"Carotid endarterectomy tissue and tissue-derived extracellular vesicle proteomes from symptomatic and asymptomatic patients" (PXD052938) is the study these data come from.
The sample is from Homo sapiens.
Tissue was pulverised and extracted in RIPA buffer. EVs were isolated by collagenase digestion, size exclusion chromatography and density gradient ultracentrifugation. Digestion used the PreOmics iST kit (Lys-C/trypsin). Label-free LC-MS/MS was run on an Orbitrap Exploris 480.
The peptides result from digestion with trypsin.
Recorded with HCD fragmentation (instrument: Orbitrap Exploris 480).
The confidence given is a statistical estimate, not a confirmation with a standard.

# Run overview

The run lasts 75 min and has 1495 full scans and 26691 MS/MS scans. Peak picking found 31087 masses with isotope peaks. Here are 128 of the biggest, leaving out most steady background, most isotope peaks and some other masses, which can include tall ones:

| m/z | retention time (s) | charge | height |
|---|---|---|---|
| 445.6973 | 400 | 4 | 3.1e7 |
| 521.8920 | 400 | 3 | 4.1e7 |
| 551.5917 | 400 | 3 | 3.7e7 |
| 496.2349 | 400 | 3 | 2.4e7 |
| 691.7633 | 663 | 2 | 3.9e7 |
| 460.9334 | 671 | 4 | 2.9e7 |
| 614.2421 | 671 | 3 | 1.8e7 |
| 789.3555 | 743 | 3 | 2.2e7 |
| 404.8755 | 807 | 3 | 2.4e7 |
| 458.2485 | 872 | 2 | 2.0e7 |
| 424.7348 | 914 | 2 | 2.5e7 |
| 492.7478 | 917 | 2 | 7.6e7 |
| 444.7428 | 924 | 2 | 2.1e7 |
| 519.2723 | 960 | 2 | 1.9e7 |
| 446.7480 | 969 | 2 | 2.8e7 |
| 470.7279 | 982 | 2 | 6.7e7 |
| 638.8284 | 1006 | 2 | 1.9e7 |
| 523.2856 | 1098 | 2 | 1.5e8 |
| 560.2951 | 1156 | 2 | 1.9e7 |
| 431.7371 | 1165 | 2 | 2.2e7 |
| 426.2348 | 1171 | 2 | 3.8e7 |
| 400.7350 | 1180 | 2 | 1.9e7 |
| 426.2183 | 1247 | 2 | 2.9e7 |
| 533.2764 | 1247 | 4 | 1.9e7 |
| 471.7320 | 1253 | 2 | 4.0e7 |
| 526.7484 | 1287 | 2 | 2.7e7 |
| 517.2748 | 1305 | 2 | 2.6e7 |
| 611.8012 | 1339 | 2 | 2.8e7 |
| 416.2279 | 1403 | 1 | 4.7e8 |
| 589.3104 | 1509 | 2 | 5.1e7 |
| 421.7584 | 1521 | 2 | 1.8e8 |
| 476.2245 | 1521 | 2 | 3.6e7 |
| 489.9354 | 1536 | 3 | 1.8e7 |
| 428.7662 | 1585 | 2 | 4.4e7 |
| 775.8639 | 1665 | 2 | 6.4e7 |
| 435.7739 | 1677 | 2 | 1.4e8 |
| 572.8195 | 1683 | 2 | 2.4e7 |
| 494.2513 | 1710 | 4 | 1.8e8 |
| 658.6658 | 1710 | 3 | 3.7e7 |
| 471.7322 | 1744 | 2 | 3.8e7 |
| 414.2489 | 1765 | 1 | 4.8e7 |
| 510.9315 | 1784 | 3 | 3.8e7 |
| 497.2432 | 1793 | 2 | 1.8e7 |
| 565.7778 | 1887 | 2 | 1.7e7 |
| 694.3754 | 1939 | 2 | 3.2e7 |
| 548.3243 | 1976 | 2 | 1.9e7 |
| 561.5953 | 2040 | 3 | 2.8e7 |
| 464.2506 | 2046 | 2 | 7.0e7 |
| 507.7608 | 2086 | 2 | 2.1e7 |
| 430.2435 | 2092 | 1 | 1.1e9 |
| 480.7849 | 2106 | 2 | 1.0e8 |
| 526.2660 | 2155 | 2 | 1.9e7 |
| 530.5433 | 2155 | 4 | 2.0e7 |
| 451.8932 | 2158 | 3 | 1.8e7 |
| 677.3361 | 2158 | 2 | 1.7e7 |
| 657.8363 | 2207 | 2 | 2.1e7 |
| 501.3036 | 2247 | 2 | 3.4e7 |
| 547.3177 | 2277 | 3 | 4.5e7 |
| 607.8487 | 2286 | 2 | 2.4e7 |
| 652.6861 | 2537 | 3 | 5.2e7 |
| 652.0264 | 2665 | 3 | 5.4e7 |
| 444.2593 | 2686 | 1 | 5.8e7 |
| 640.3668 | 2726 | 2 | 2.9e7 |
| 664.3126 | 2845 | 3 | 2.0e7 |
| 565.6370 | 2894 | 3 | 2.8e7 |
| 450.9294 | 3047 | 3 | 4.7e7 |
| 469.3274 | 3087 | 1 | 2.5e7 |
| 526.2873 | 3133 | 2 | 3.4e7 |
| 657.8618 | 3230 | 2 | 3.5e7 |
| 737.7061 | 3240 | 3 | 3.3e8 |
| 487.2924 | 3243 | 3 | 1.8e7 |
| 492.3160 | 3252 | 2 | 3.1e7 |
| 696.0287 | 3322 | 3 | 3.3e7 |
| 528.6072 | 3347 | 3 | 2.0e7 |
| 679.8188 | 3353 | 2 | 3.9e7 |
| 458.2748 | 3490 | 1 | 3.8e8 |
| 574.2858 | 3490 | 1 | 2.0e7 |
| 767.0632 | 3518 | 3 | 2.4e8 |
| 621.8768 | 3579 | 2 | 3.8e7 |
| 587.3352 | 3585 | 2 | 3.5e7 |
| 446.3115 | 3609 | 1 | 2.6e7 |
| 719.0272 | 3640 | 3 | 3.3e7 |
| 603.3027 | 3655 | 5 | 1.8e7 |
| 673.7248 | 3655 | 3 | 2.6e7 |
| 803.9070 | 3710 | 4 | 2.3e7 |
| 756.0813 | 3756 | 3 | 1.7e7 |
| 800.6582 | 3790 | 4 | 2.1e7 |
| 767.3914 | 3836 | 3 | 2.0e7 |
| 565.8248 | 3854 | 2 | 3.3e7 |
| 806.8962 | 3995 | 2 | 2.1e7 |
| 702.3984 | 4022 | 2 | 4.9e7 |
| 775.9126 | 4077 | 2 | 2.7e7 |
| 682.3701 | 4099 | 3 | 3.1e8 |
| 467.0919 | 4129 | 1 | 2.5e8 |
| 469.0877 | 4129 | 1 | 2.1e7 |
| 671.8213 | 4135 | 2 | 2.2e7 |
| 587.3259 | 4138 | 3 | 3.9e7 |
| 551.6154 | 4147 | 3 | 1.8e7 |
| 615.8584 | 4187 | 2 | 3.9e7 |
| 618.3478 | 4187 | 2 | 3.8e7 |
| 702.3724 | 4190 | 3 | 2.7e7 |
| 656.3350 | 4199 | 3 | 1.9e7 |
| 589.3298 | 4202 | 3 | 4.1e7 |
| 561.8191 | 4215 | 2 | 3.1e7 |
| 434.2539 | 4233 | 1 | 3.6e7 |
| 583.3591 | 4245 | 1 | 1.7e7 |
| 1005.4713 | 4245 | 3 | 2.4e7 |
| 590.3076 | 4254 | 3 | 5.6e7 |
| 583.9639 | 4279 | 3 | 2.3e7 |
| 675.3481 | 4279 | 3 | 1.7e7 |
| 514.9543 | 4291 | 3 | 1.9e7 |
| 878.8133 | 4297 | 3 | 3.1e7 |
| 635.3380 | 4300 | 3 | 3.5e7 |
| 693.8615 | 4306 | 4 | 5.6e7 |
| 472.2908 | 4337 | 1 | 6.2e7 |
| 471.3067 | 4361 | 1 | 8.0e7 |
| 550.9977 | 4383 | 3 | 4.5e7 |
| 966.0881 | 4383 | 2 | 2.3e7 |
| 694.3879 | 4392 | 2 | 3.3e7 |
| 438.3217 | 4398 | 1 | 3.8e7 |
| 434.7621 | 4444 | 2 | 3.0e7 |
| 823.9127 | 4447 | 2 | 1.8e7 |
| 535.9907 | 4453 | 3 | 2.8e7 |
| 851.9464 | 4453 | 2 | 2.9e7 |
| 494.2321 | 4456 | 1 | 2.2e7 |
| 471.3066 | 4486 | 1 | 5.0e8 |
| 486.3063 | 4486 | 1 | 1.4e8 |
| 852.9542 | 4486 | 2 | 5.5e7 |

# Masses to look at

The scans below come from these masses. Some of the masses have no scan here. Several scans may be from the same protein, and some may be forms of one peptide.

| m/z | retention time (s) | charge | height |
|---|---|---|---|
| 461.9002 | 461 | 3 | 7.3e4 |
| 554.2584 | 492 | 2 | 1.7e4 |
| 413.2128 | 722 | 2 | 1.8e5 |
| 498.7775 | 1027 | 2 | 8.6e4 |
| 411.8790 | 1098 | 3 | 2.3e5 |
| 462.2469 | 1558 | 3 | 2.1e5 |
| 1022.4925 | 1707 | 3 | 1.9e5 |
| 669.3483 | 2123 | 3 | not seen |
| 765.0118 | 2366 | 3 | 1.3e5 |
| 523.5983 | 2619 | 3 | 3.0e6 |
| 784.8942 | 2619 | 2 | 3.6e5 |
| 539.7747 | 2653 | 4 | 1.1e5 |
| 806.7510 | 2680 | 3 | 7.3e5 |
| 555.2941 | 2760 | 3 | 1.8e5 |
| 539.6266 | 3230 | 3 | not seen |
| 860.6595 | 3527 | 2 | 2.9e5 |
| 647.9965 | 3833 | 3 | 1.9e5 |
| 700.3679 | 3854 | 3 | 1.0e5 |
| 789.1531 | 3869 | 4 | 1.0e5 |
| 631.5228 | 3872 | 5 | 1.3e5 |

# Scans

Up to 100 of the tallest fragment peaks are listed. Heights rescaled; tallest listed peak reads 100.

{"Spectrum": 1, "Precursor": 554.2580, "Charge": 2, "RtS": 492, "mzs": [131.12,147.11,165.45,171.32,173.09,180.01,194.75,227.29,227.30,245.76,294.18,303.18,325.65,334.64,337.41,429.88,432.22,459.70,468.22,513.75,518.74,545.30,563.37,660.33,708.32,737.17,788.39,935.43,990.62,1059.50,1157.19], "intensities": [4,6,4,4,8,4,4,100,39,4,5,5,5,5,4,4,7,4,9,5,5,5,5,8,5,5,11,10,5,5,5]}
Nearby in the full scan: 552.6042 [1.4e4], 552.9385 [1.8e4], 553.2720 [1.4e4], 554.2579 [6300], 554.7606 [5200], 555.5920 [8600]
Match: ATM(ox)QDLEQR
Probability: 99%
Protein: Dystrophin (DMD, P11532)
Fragment assignments: 173.09: b2 | 303.18: y2 | 432.22: y3 | 459.70: y7-NH3²⁺ | 468.22: y7²⁺ | 518.74: y8²⁺ | 545.30: y4 | 660.33: y5 | 788.39: y6 | 935.43: y7

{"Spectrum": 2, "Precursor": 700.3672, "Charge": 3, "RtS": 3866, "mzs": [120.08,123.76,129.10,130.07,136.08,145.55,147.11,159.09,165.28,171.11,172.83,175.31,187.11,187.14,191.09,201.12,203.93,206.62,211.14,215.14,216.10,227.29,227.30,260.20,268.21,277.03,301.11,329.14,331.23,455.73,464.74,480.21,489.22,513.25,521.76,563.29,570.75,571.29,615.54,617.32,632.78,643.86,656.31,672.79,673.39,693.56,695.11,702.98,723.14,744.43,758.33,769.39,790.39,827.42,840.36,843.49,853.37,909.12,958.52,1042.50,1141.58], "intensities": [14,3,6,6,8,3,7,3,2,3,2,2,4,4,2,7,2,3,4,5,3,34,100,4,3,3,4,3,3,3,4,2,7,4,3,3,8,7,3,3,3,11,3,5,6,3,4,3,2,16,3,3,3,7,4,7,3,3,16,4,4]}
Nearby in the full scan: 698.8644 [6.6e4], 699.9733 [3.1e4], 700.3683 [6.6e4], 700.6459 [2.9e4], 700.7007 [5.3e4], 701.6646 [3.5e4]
Match: DLRQWQTNVDVANDLALK
Probability: 99%
Protein: Dystrophin (DMD, P11532)
Fragment assignments: 129.10: y1-H2O | 147.11: y1 | 159.09: immonium W | 201.12: a2 | 260.20: y2 | 301.11: internal-AND | 329.14: internal-NVD | 331.23: y3 | 455.73: b7-H2O²⁺ | 464.74: b7²⁺ | 521.76: b8²⁺ | 571.29: b9²⁺ | 673.39: y6 | 744.43: y7 | 827.42: b6 | 843.49: y8 | 958.52: y9 | 1042.50: b8 | 1141.58: b9

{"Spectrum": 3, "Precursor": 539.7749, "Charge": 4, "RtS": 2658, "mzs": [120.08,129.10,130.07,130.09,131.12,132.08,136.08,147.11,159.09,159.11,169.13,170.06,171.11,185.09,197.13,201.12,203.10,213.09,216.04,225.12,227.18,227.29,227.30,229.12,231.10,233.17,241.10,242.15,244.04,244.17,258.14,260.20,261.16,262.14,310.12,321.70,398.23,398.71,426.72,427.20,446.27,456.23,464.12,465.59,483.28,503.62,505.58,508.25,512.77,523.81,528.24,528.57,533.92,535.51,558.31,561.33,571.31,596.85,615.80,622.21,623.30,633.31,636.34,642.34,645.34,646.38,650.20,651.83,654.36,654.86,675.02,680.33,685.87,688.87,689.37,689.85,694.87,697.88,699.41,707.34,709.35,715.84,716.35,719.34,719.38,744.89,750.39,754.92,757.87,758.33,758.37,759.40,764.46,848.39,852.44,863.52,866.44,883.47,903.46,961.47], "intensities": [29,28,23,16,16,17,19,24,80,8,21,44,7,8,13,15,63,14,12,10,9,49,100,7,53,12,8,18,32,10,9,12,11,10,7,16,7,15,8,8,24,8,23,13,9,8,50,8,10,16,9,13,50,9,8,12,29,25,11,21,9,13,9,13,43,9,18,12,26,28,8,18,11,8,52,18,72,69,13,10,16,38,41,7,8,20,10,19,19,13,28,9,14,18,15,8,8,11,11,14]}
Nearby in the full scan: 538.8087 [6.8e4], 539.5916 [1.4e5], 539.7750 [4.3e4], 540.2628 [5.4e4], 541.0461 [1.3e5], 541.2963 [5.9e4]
Match: KVDIDAPDVDVHGPDWHLK
Probability: 90%
Protein: Neuroblast differentiation-associated protein AHNAK (AHNAK, Q09666)
Fragment assignments: 129.10: y1-H2O | 130.09: y1-NH3 | 147.11: y1 | 159.09: immonium W | 260.20: y2 | 426.72: y7²⁺ | 505.58: y13³⁺ | 571.31: b5 | 642.34: b6 | 651.83: y11²⁺ | 709.35: y12²⁺ | 757.87: y13²⁺ | 758.37: y13²⁺+i | 852.44: y7

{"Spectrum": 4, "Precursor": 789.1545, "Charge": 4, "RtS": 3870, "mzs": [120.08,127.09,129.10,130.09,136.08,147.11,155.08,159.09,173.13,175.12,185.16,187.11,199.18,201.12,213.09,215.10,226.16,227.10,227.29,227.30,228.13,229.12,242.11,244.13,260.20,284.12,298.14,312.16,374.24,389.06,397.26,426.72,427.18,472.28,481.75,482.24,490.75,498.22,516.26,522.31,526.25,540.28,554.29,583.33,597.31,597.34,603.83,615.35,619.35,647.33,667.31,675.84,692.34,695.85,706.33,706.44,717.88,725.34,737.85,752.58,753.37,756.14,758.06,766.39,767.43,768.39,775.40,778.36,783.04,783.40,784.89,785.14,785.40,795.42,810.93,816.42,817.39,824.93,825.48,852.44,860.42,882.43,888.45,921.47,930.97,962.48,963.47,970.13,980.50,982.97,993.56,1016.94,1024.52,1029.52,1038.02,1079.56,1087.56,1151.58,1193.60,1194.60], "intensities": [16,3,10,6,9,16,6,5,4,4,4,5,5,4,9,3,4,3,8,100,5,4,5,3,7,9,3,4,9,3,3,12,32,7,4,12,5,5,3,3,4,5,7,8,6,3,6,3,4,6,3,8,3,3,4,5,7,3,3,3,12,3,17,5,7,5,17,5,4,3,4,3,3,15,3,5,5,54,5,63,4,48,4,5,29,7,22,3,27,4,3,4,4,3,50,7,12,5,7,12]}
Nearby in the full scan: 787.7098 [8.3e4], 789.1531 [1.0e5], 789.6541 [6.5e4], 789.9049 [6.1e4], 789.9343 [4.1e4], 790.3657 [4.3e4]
Match: GPEVDIRDPKVDIDVPDVDVQGPDWHLK
Probability: 99%
Protein: Neuroblast differentiation-associated protein AHNAK (AHNAK, Q09666)
Fragment assignments: 127.09: a2 | 129.10: y1-H2O | 130.09: y1-NH3 | 147.11: y1 | 155.08: b2 | 159.09: immonium W | 187.11: internal-VD-CO | 201.12: internal-EV-CO | 213.09: internal-DP | 215.10: internal-VD | 226.16: internal-PK | 227.10: internal-PE | 228.13: internal-VQ | 229.12: internal-EV | 260.20: y2 | 284.12: b3 | 312.16: internal-DVP | 397.26: y3 | 426.72: y7²⁺ | 427.18: internal-DVPD | 481.75: y8-H2O²⁺ | 482.24: y8-NH3²⁺ | 490.75: y8²⁺ | 498.22: b5 | 526.25: internal-PDVDV | 540.28: y9²⁺ | 554.29: b10²⁺ | 583.33: y4 | 603.83: b11²⁺ | 647.33: y11²⁺ | 692.34: b19³⁺ | 717.88: b13²⁺ | 753.37: y13²⁺ | 758.06: y20³⁺ | 766.39: b14-H2O²⁺ | 775.40: b14²⁺ | 784.89: precursor-NH3⁴⁺ | 785.14: precursor-NH3⁴⁺+i | 795.42: y6 | 816.42: b15-NH3²⁺ | 824.93: b15²⁺ | 852.44: y7 | 860.42: y15²⁺ | 882.43: b8 | 930.97: b17²⁺ | 962.48: y8-H2O | 963.47: y8-NH3 | 980.50: y8 | 1038.02: b19²⁺ | 1079.56: y9 | 1087.56: b20²⁺ | 1151.58: b21²⁺ | 1194.60: y10

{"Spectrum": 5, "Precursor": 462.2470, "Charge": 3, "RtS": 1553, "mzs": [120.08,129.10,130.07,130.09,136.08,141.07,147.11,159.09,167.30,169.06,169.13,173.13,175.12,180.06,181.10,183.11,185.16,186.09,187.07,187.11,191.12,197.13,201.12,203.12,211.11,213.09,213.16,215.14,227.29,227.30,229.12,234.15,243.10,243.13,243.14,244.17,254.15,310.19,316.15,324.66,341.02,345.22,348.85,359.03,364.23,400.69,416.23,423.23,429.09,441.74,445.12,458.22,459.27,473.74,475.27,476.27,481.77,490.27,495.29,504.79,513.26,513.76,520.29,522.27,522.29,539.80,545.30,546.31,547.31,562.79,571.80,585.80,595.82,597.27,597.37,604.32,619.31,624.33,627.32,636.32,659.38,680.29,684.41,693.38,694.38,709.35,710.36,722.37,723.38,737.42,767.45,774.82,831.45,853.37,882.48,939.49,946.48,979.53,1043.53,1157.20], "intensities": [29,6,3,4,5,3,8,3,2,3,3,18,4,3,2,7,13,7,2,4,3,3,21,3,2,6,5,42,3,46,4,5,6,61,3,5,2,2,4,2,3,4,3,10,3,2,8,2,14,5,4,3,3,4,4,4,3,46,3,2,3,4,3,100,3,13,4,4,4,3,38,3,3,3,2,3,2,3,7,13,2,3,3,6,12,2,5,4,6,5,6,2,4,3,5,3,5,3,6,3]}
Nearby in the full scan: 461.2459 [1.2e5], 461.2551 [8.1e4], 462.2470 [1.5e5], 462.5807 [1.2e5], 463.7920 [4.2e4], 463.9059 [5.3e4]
Match: LEVPDM(ox)NIRGPK
Probability: 99%
Protein: Neuroblast differentiation-associated protein AHNAK (AHNAK, Q09666)
Fragment assignments: 129.10: y1-H2O | 130.09: y1-NH3 | 147.11: y1 | 215.14: a2 | 243.13: b2 | 244.17: y2 | 416.23: y7²⁺ | 441.74: y8-CH4SO²⁺ | 473.74: y8²⁺ | 490.27: y9-CH4SO²⁺ | 513.26: y9-H2O²⁺ | 513.76: y9-NH3²⁺ | 522.27: y9²⁺ | 539.80: y10-CH4SO²⁺ | 562.79: y10-H2O²⁺ | 571.80: y10²⁺ | 604.32: y11-CH4SO²⁺ | 627.32: y11-H2O²⁺ | 636.32: y11²⁺ | 684.41: y6 | 767.45: y7-CH4SO | 831.45: y7 | 882.48: y8-CH4SO | 946.48: y8 | 979.53: y9-CH4SO | 1043.53: y9

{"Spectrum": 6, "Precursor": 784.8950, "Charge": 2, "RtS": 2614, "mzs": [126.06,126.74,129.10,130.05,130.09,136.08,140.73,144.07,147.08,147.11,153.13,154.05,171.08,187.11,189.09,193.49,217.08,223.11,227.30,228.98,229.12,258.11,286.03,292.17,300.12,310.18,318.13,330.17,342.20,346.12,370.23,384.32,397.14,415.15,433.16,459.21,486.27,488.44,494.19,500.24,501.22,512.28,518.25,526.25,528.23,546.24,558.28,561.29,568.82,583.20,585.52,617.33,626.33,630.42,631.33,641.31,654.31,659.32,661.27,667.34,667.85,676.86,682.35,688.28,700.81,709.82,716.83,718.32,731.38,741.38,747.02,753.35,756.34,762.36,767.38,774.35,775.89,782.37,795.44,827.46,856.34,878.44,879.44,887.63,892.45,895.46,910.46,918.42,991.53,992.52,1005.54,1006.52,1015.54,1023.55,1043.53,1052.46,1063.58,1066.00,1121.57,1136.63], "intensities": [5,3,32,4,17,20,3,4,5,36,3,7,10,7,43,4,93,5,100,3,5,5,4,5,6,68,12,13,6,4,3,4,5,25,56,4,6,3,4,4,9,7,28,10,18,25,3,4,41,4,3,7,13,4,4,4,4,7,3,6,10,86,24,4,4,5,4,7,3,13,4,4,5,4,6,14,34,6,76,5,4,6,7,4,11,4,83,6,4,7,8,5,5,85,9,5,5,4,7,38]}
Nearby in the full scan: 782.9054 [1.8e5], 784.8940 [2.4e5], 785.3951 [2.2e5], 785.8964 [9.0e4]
Match: SETDLLDIRSEYK
Probability: 99%
Protein: Annexin A11 (ANXA11, P50995)
Fragment assignments: 129.10: y1-H2O | 130.09: y1-NH3 | 136.08: immonium Y | 147.11: y1 | 189.09: a2 | 217.08: b2 | 229.12: internal-DL | 292.17: y2-H2O | 300.12: b3-H2O | 310.18: y2 | 318.13: b3 | 330.17: internal-TDL | 342.20: internal-DLL | 346.12: internal-ETD | 415.15: b4-H2O | 433.16: b4 | 459.21: internal-ETDL | 486.27: internal-IRSE | 512.28: y8²⁺ | 518.25: a5 | 526.25: y4 | 528.23: b5-H2O | 546.24: b5 | 568.82: y9²⁺ | 617.33: y10-H2O²⁺ | 626.33: y10²⁺ | 631.33: a6 | 641.31: b6-H2O | 659.32: b6 | 667.85: y11-H2O²⁺ | 676.86: y11²⁺ | 682.35: y5 | 741.38: y12²⁺ | 756.34: b7-H2O | 774.35: b7 | 775.89: precursor-H2O²⁺ | 795.44: y6 | 892.45: y7-H2O | 910.46: y7 | 1005.54: y8-H2O | 1006.52: y8-NH3 | 1015.54: a9 | 1023.55: y8 | 1043.53: b9 | 1136.63: y9

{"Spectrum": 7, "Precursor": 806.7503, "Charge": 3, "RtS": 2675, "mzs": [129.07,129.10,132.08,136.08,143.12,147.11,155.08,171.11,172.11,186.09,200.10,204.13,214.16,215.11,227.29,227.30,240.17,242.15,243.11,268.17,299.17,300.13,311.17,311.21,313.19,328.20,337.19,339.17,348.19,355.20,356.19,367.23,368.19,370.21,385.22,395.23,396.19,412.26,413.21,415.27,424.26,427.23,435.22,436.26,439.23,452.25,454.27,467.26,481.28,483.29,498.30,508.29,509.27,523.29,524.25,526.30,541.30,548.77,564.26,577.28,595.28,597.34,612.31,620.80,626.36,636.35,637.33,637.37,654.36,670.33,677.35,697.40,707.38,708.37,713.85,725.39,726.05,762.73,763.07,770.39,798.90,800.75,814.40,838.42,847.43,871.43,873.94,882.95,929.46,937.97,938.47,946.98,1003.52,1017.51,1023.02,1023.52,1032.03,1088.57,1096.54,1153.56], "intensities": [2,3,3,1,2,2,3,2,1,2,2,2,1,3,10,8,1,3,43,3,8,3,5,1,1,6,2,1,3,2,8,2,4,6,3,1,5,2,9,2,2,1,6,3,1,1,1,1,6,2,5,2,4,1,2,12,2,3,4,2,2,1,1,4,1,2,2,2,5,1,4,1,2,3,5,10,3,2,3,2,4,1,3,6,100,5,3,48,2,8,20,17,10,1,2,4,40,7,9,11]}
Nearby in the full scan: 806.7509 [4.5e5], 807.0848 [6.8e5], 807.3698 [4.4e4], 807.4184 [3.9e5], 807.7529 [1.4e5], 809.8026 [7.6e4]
Match: GGQIGLQAPGLSVSGPQGHLESGSGK
Probability: 99%
Protein: Neuroblast differentiation-associated protein AHNAK (AHNAK, Q09666)
Fragment assignments: 129.10: y1-H2O | 143.12: internal-IG-CO | 147.11: y1 | 155.08: internal-PG | 171.11: internal-IG | 172.11: internal-QA-CO | 186.09: internal-GQ | 200.10: internal-QA | 204.13: y2 | 214.16: internal-QI-CO | 215.11: a3 | 242.15: internal-QI | 243.11: b3 | 268.17: internal-PGL | 299.17: internal-GQI | 313.19: internal-LQA | 328.20: a4 | 339.17: b4-NH3 | 348.19: y4 | 355.20: internal-PGLS | 356.19: b4 | 370.21: internal-GLQA | 385.22: a5 | 396.19: b5-NH3 | 412.26: internal-QIGL | 413.21: b5 | 435.22: y5 | 454.27: internal-PGLSV | 498.30: a6 | 508.29: b6-H2O | 509.27: b6-NH3 | 526.30: b6 | 541.30: internal-PGLSVS | 548.77: y11²⁺ | 564.26: y6 | 577.28: y12²⁺ | 620.80: y13²⁺ | 626.36: a7 | 636.35: b7-H2O | 637.33: b7-NH3 | 654.36: b7 | 670.33: y14²⁺ | 677.35: y7 | 697.40: a8 | 707.38: b8-H2O | 708.37: b8-NH3 | 713.85: y15²⁺ | 725.39: b8 | 726.05: y23³⁺ | 770.39: y16²⁺ | 798.90: y17²⁺ | 800.75: precursor-H2O³⁺ | 814.40: y8 | 838.42: y18-H2O²⁺ | 847.43: y18²⁺ | 871.43: y9 | 873.94: y19-H2O²⁺ | 882.95: y19²⁺ | 937.97: y20-H2O²⁺ | 938.47: y20-NH3²⁺ | 946.98: y20²⁺ | 1003.52: y21²⁺ | 1023.02: y22-H2O²⁺ | 1023.52: y22-NH3²⁺ | 1032.03: y22²⁺ | 1088.57: y23²⁺ | 1096.54: y11 | 1153.56: y12

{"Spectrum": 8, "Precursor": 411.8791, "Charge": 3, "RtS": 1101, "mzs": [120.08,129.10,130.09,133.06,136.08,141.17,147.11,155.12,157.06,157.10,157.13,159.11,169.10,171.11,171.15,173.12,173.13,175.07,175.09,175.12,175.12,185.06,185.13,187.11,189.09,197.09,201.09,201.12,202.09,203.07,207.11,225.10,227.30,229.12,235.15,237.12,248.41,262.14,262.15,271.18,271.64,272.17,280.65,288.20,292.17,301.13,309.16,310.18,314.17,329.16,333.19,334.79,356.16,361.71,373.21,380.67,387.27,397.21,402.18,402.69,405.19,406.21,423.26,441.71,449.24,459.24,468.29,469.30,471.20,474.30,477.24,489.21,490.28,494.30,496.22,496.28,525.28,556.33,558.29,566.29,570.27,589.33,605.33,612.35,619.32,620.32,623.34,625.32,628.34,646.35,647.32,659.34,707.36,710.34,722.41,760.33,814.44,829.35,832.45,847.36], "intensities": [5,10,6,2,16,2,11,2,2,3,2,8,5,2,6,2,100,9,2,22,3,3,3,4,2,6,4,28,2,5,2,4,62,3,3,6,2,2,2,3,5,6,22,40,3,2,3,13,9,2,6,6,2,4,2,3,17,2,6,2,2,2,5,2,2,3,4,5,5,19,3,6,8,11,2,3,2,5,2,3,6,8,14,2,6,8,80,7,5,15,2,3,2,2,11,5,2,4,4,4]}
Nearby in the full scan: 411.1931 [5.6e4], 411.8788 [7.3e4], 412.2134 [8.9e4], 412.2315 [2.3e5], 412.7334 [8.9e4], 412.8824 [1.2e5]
Match: TYHSVGDSVLR
Probability: 99%
Protein: Cation-independent mannose-6-phosphate receptor (IGF2R, P11717)
Fragment assignments: 136.08: immonium Y | 175.12: y1 | 237.12: a2 | 271.18: y2-NH3 | 288.20: y2 | 380.67: b7²⁺ | 387.27: y3 | 402.18: b3 | 471.20: b4-H2O | 474.30: y4 | 489.21: b4 | 570.27: b5-H2O | 589.33: y5 | 628.34: y6-H2O | 646.35: y6 | 760.33: b7 | 814.44: y8-H2O | 829.35: b8-H2O | 832.45: y8 | 847.36: b8
Apparently also in the isolation window: TVEALYK (2+), giving 147.11: y1 | 201.12: b2 | 310.18: y2 | 423.26: y3 | 494.30: y4 | 623.34: y5 | 722.41: y6

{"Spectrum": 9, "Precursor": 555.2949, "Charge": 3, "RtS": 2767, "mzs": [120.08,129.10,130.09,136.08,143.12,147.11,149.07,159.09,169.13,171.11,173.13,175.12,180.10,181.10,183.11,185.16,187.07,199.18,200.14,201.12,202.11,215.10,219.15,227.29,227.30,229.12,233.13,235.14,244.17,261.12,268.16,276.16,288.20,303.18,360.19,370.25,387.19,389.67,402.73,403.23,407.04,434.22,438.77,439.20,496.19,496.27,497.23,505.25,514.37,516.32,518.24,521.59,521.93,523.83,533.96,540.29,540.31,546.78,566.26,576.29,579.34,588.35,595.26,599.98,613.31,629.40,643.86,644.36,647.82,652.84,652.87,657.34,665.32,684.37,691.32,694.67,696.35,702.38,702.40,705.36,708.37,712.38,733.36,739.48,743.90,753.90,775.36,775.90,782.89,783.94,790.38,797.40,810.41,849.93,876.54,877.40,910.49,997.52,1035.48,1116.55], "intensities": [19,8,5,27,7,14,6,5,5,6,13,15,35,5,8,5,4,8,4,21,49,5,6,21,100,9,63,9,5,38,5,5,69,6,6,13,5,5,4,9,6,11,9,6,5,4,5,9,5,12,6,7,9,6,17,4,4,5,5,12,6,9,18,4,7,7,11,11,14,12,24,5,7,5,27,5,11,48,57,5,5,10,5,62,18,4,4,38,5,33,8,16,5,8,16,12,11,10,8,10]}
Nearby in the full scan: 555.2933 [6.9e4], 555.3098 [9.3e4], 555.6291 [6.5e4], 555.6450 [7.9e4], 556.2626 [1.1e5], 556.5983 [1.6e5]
Match: IM(ox)VSRSETDLLDIR
Probability: 99%
Protein: Annexin A11 (ANXA11, P50995)
Fragment assignments: 175.12: y1 | 233.13: a2 | 261.12: b2 | 288.20: y2 | 360.19: b3 | 403.23: y3 | 516.32: y4 | 518.24: b9²⁺ | 533.96: precursor-CH4SO³⁺ | 629.40: y5 | 652.84: y11²⁺ | 702.38: y12²⁺ | 743.90: y13-CH4SO²⁺ | 775.90: y13²⁺ | 1035.48: b9
Apparently also in the isolation window: DWHGVPGQVDAAMAGR (3+), giving 303.18: y3 | 434.22: y4 | 496.19: b4 | 505.25: y5 | 576.29: y6 | 595.26: b5 | 691.32: y7 | 790.38: y8 | 877.40: b8

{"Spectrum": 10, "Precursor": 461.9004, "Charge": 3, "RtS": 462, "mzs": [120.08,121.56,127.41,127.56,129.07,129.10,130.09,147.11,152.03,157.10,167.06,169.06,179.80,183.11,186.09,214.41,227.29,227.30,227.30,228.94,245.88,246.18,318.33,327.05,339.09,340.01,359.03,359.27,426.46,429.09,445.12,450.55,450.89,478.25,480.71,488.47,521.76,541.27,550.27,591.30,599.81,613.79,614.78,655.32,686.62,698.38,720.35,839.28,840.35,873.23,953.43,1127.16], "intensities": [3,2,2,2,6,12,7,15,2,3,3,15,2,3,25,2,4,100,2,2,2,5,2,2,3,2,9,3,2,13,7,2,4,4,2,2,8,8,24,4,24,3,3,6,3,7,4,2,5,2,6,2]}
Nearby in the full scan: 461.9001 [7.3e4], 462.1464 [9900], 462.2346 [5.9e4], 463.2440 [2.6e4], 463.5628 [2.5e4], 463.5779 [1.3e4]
Match: GQVGSEQHSDIVK
Probability: 99%
Protein: V-set and immunoglobulin domain-containing protein 4 (VSIG4, Q9Y279)
Fragment assignments: 129.10: y1-H2O | 130.09: y1-NH3 | 147.11: y1 | 169.06: b2-NH3 | 186.09: b2 | 246.18: y2 | 359.27: y3 | 478.25: y8²⁺ | 521.76: y9²⁺ | 541.27: y10-H2O²⁺ | 550.27: y10²⁺ | 599.81: y11²⁺ | 655.32: y12-NH3²⁺ | 698.38: y6

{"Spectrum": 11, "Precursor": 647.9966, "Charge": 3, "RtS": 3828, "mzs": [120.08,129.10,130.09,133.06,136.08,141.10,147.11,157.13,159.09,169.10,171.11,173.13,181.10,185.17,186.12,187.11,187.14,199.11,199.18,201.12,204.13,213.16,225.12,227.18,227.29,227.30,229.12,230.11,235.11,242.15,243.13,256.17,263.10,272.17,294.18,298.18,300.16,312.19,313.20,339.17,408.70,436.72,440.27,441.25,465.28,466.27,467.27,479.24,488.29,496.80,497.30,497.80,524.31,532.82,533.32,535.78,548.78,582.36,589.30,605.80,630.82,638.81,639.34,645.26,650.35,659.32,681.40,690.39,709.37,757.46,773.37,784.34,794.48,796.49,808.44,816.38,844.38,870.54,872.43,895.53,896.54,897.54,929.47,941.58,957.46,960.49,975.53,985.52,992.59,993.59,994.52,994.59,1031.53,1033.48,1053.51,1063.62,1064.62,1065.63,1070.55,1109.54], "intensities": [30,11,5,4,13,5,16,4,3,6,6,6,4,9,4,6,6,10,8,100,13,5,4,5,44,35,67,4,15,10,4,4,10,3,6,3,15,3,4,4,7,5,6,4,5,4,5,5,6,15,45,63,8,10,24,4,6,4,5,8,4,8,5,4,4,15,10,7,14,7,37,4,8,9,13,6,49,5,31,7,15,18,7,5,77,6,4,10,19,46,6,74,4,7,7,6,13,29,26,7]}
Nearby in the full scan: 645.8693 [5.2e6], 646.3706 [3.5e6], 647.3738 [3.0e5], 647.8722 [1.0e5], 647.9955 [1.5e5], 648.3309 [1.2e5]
Match: DVERTDGALLVNAM(ox)FFK
Probability: 99%
Protein: Serpin H1 (SERPINH1, P50454)
Fragment assignments: 120.08: immonium F | 129.10: y1-H2O | 130.09: y1-NH3 | 147.11: y1 | 187.11: a2 | 242.15: internal-GAL | 294.18: y2 | 436.72: y7²⁺ | 441.25: y3 | 479.24: b9²⁺ | 535.78: b10²⁺ | 659.32: y5 | 709.37: y6-CH4SO | 773.37: y6 | 808.44: y7-CH4SO | 816.38: b15-NH3²⁺ | 844.38: b8 | 872.43: y7 | 929.47: a9 | 957.46: b9 | 985.52: y8 | 1070.55: b10

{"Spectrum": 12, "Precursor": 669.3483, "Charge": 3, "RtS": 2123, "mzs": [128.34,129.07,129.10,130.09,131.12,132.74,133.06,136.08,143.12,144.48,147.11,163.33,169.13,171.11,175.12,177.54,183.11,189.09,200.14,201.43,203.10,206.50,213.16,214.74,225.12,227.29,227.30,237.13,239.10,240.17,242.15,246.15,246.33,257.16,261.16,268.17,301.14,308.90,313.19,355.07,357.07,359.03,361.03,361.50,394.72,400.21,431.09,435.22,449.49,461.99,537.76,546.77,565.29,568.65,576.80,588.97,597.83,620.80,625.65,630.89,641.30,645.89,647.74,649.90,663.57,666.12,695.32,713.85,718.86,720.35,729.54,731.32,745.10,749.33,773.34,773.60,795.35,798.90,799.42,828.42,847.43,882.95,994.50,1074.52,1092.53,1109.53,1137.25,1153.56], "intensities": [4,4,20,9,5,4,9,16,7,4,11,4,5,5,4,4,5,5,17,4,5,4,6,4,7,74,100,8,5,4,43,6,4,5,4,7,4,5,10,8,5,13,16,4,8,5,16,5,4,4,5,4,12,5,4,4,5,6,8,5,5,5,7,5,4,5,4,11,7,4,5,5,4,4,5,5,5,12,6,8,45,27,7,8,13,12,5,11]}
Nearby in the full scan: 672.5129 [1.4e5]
Compared with scan 7, the neutral mass is about 412.21 Da lighter. Shared peaks include that scan's y1, y5, y12, y13²⁺, y15²⁺, y17²⁺, y18²⁺ and y19²⁺. Moved by the same mass: scan 7's b7 to 242.15 (b2 here), b8 to 313.19 (b3 here).
Match: LQAPGLSVSGPQGHLESGSGK
Probability: 90%
Protein: Neuroblast differentiation-associated protein AHNAK (AHNAK, Q09666)
Fragment assignments: 129.10: y1-H2O | 130.09: y1-NH3 | 147.11: y1 | 225.12: b2-NH3 | 242.15: b2 | 268.17: internal-PGL | 313.19: b3 | 435.22: y5 | 565.29: y18³⁺ | 588.97: y19³⁺ | 620.80: y13²⁺ | 713.85: y15²⁺ | 798.90: y17²⁺ | 847.43: y18²⁺ | 882.95: y19²⁺ | 1153.56: y12

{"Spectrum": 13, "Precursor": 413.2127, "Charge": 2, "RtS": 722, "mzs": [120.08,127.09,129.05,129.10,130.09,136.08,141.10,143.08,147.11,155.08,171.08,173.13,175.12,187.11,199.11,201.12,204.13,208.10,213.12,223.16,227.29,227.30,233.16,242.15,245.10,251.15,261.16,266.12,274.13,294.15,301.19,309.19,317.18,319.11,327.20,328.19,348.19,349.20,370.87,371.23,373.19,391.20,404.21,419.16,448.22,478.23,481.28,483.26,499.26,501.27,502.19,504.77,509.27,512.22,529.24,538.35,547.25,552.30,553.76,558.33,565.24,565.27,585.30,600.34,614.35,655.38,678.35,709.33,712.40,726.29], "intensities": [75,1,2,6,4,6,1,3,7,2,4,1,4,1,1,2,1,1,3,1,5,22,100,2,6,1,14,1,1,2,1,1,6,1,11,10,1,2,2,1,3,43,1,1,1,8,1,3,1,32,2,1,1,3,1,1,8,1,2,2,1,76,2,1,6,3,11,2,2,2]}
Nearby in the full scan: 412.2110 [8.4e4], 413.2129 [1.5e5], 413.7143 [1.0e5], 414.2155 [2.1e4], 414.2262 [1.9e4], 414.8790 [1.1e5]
Match: FISSPM(ox)K
Probability: 99%
Protein: Cation-independent mannose-6-phosphate receptor (IGF2R, P11717)
Fragment assignments: 120.08: immonium F | 129.10: y1-H2O | 130.09: y1-NH3 | 147.11: y1 | 173.13: internal-IS-CO | 201.12: internal-IS | 233.16: a2 | 245.10: internal-PM(ox) | 261.16: b2 | 274.13: y5-H2O²⁺ | 294.15: y2 | 327.20: y3-CH4SO | 348.19: b3 | 373.19: y3-H2O | 391.20: y3 | 404.21: precursor-H2O²⁺ | 419.16: internal-SSPM(ox) | 478.23: y4 | 501.27: y5-CH4SO | 547.25: y5-H2O | 565.27: y5 | 614.35: y6-CH4SO | 678.35: y6

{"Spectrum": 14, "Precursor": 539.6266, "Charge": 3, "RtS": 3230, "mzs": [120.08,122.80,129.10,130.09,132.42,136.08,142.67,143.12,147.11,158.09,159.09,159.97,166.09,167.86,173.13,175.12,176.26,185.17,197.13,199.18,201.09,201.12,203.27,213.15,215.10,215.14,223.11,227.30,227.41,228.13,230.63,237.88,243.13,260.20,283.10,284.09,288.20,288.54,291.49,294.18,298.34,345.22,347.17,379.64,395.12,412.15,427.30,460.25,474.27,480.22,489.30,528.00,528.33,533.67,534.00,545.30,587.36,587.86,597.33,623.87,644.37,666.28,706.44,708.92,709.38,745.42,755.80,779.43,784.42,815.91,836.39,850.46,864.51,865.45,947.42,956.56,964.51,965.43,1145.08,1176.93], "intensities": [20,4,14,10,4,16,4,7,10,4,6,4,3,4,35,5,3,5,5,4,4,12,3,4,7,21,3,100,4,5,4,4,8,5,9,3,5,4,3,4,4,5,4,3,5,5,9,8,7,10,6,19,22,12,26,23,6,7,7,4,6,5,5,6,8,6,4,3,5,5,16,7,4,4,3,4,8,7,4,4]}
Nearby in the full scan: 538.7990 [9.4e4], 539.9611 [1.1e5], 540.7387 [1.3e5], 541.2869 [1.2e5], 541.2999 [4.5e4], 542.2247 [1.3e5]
Match: KEPELFQTVAEGLR
Probability: 90%
Protein: EH domain-containing protein 1 (EHD1, Q9H4M9)
Fragment assignments: 120.08: immonium F | 158.09: y1-NH3 | 175.12: y1 | 288.20: y2 | 345.22: y3 | 474.27: y4 | 545.30: y5 | 597.33: b5 | 644.37: y6 | 745.42: y7

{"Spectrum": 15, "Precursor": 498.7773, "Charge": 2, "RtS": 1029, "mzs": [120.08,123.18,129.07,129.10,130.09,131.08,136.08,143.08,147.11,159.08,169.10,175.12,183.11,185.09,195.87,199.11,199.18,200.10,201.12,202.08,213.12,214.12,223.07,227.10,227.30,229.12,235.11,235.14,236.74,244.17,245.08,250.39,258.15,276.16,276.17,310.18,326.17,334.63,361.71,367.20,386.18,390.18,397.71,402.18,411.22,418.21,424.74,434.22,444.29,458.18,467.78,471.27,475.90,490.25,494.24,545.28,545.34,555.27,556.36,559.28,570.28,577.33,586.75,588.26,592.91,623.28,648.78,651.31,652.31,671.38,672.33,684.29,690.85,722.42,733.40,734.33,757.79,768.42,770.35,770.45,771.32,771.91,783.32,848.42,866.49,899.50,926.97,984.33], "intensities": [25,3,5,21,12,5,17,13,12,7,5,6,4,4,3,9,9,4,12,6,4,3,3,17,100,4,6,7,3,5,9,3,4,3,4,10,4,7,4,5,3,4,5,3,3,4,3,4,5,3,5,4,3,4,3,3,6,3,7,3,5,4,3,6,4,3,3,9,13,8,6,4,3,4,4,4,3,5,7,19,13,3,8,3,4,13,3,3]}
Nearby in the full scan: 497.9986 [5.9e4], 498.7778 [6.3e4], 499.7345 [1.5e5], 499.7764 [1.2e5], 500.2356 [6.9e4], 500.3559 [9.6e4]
Match: PEVDVRGPK
Probability: 99%
Protein: Neuroblast differentiation-associated protein AHNAK (AHNAK, Q09666)
Fragment assignments: 129.10: y1-H2O | 130.09: y1-NH3 | 147.11: y1 | 199.11: a2 | 227.10: b2 | 244.17: y2 | 326.17: b3 | 556.36: y5 | 671.38: y6 | 770.45: y7 | 899.50: y8

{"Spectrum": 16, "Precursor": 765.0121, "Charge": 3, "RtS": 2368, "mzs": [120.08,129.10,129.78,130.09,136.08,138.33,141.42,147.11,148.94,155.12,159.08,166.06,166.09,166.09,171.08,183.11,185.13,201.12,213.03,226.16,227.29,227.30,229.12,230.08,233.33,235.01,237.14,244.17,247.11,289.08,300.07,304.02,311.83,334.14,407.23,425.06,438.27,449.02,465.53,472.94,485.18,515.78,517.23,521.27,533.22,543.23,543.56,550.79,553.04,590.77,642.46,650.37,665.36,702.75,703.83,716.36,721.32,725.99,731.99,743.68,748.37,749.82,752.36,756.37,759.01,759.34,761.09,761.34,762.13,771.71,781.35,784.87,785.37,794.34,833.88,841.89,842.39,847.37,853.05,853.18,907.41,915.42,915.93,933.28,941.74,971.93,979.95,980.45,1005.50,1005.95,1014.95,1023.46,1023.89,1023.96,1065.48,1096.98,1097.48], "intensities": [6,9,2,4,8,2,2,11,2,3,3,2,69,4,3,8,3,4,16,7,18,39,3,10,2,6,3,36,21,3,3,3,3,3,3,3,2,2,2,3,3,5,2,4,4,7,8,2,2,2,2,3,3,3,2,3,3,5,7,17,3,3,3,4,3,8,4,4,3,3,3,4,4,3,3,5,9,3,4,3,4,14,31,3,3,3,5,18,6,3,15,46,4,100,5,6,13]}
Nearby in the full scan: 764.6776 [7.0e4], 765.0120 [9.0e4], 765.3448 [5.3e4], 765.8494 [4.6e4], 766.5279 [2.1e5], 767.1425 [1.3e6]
Match: VM(ox)SEFNNNFRQQMENYPK as its M+1 isotope
Probability: 99%
Protein: CD63 antigen (CD63, P08962)
Fragment assignments: 120.08: immonium F | 129.10: y1-H2O | 130.09: y1-NH3 | 136.08: immonium Y | 147.11: y1 | 183.11: b2-CH4SO | 226.16: y2-H2O | 244.17: y2 | 247.11: b2 | 334.14: b3 | 407.23: y3 | 521.27: y4 | 759.01: precursor-NH3³⁺ | 759.34: precursor-NH3³⁺+i | 781.35: y6 | 784.87: y12²⁺ | 785.37: y12²⁺+i | 841.89: y13²⁺ | 842.39: y13²⁺+i | 915.42: y14²⁺ | 915.93: y14²⁺+i | 979.95: y15²⁺ | 980.45: y15²⁺+i | 1014.95: y16-NH3²⁺ | 1023.46: y16²⁺ | 1023.96: y16²⁺+i | 1096.98: y17²⁺ | 1097.48: y17²⁺+i

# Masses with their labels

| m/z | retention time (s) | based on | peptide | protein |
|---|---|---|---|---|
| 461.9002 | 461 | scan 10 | GQVGSEQHSDIVK | VSIG4 |
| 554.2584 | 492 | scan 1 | ATM(ox)QDLEQR | DMD |
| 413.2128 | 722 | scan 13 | FISSPM(ox)K | IGF2R |
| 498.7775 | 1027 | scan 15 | PEVDVRGPK | AHNAK |
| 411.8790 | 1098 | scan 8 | TYHSVGDSVLR | IGF2R |
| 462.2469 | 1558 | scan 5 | LEVPDM(ox)NIRGPK | AHNAK |
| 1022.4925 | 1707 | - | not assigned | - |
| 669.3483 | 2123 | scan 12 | LQAPGLSVSGPQGHLESGSGK | AHNAK |
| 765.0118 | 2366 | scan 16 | VM(ox)SEFNNNFRQQMENYPK as its M+1 isotope | CD63 |
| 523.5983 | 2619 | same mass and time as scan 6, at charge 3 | SETDLLDIRSEYK | ANXA11 |
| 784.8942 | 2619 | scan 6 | SETDLLDIRSEYK | ANXA11 |
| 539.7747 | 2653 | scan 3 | KVDIDAPDVDVHGPDWHLK | AHNAK |
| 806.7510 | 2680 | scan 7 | GGQIGLQAPGLSVSGPQGHLESGSGK | AHNAK |
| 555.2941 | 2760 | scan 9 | IM(ox)VSRSETDLLDIR | ANXA11 |
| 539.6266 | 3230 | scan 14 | KEPELFQTVAEGLR | EHD1 |
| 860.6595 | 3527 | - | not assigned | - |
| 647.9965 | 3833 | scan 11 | DVERTDGALLVNAM(ox)FFK | SERPINH1 |
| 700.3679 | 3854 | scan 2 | DLRQWQTNVDVANDLALK | DMD |
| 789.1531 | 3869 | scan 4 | GPEVDIRDPKVDIDVPDVDVQGPDWHLK | AHNAK |
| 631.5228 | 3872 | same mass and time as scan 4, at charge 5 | GPEVDIRDPKVDIDVPDVDVQGPDWHLK | AHNAK |

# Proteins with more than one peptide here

- Scans 1 and 2: 2 peptides of Dystrophin (DMD, P11532). These scans cover residues 2515-2523 and 2629-2646 of its 3685 residues.
- Scans 3, 4, 5, 7, 12 and 15: 6 peptides of Neuroblast differentiation-associated protein AHNAK (AHNAK, Q09666). These scans cover residues 601-609, 730-748, 2482-2493, 4624-4651 and 5630-5655 of its 5890 residues.
- Scans 6 and 9: 2 peptides of Annexin A11 (ANXA11, P50995). These scans cover residues 457-474 of its 505 residues.
- Scans 8 and 13: 2 peptides of Cation-independent mannose-6-phosphate receptor (IGF2R, P11717). These scans cover residues 92-102 and 551-557 of its 2491 residues.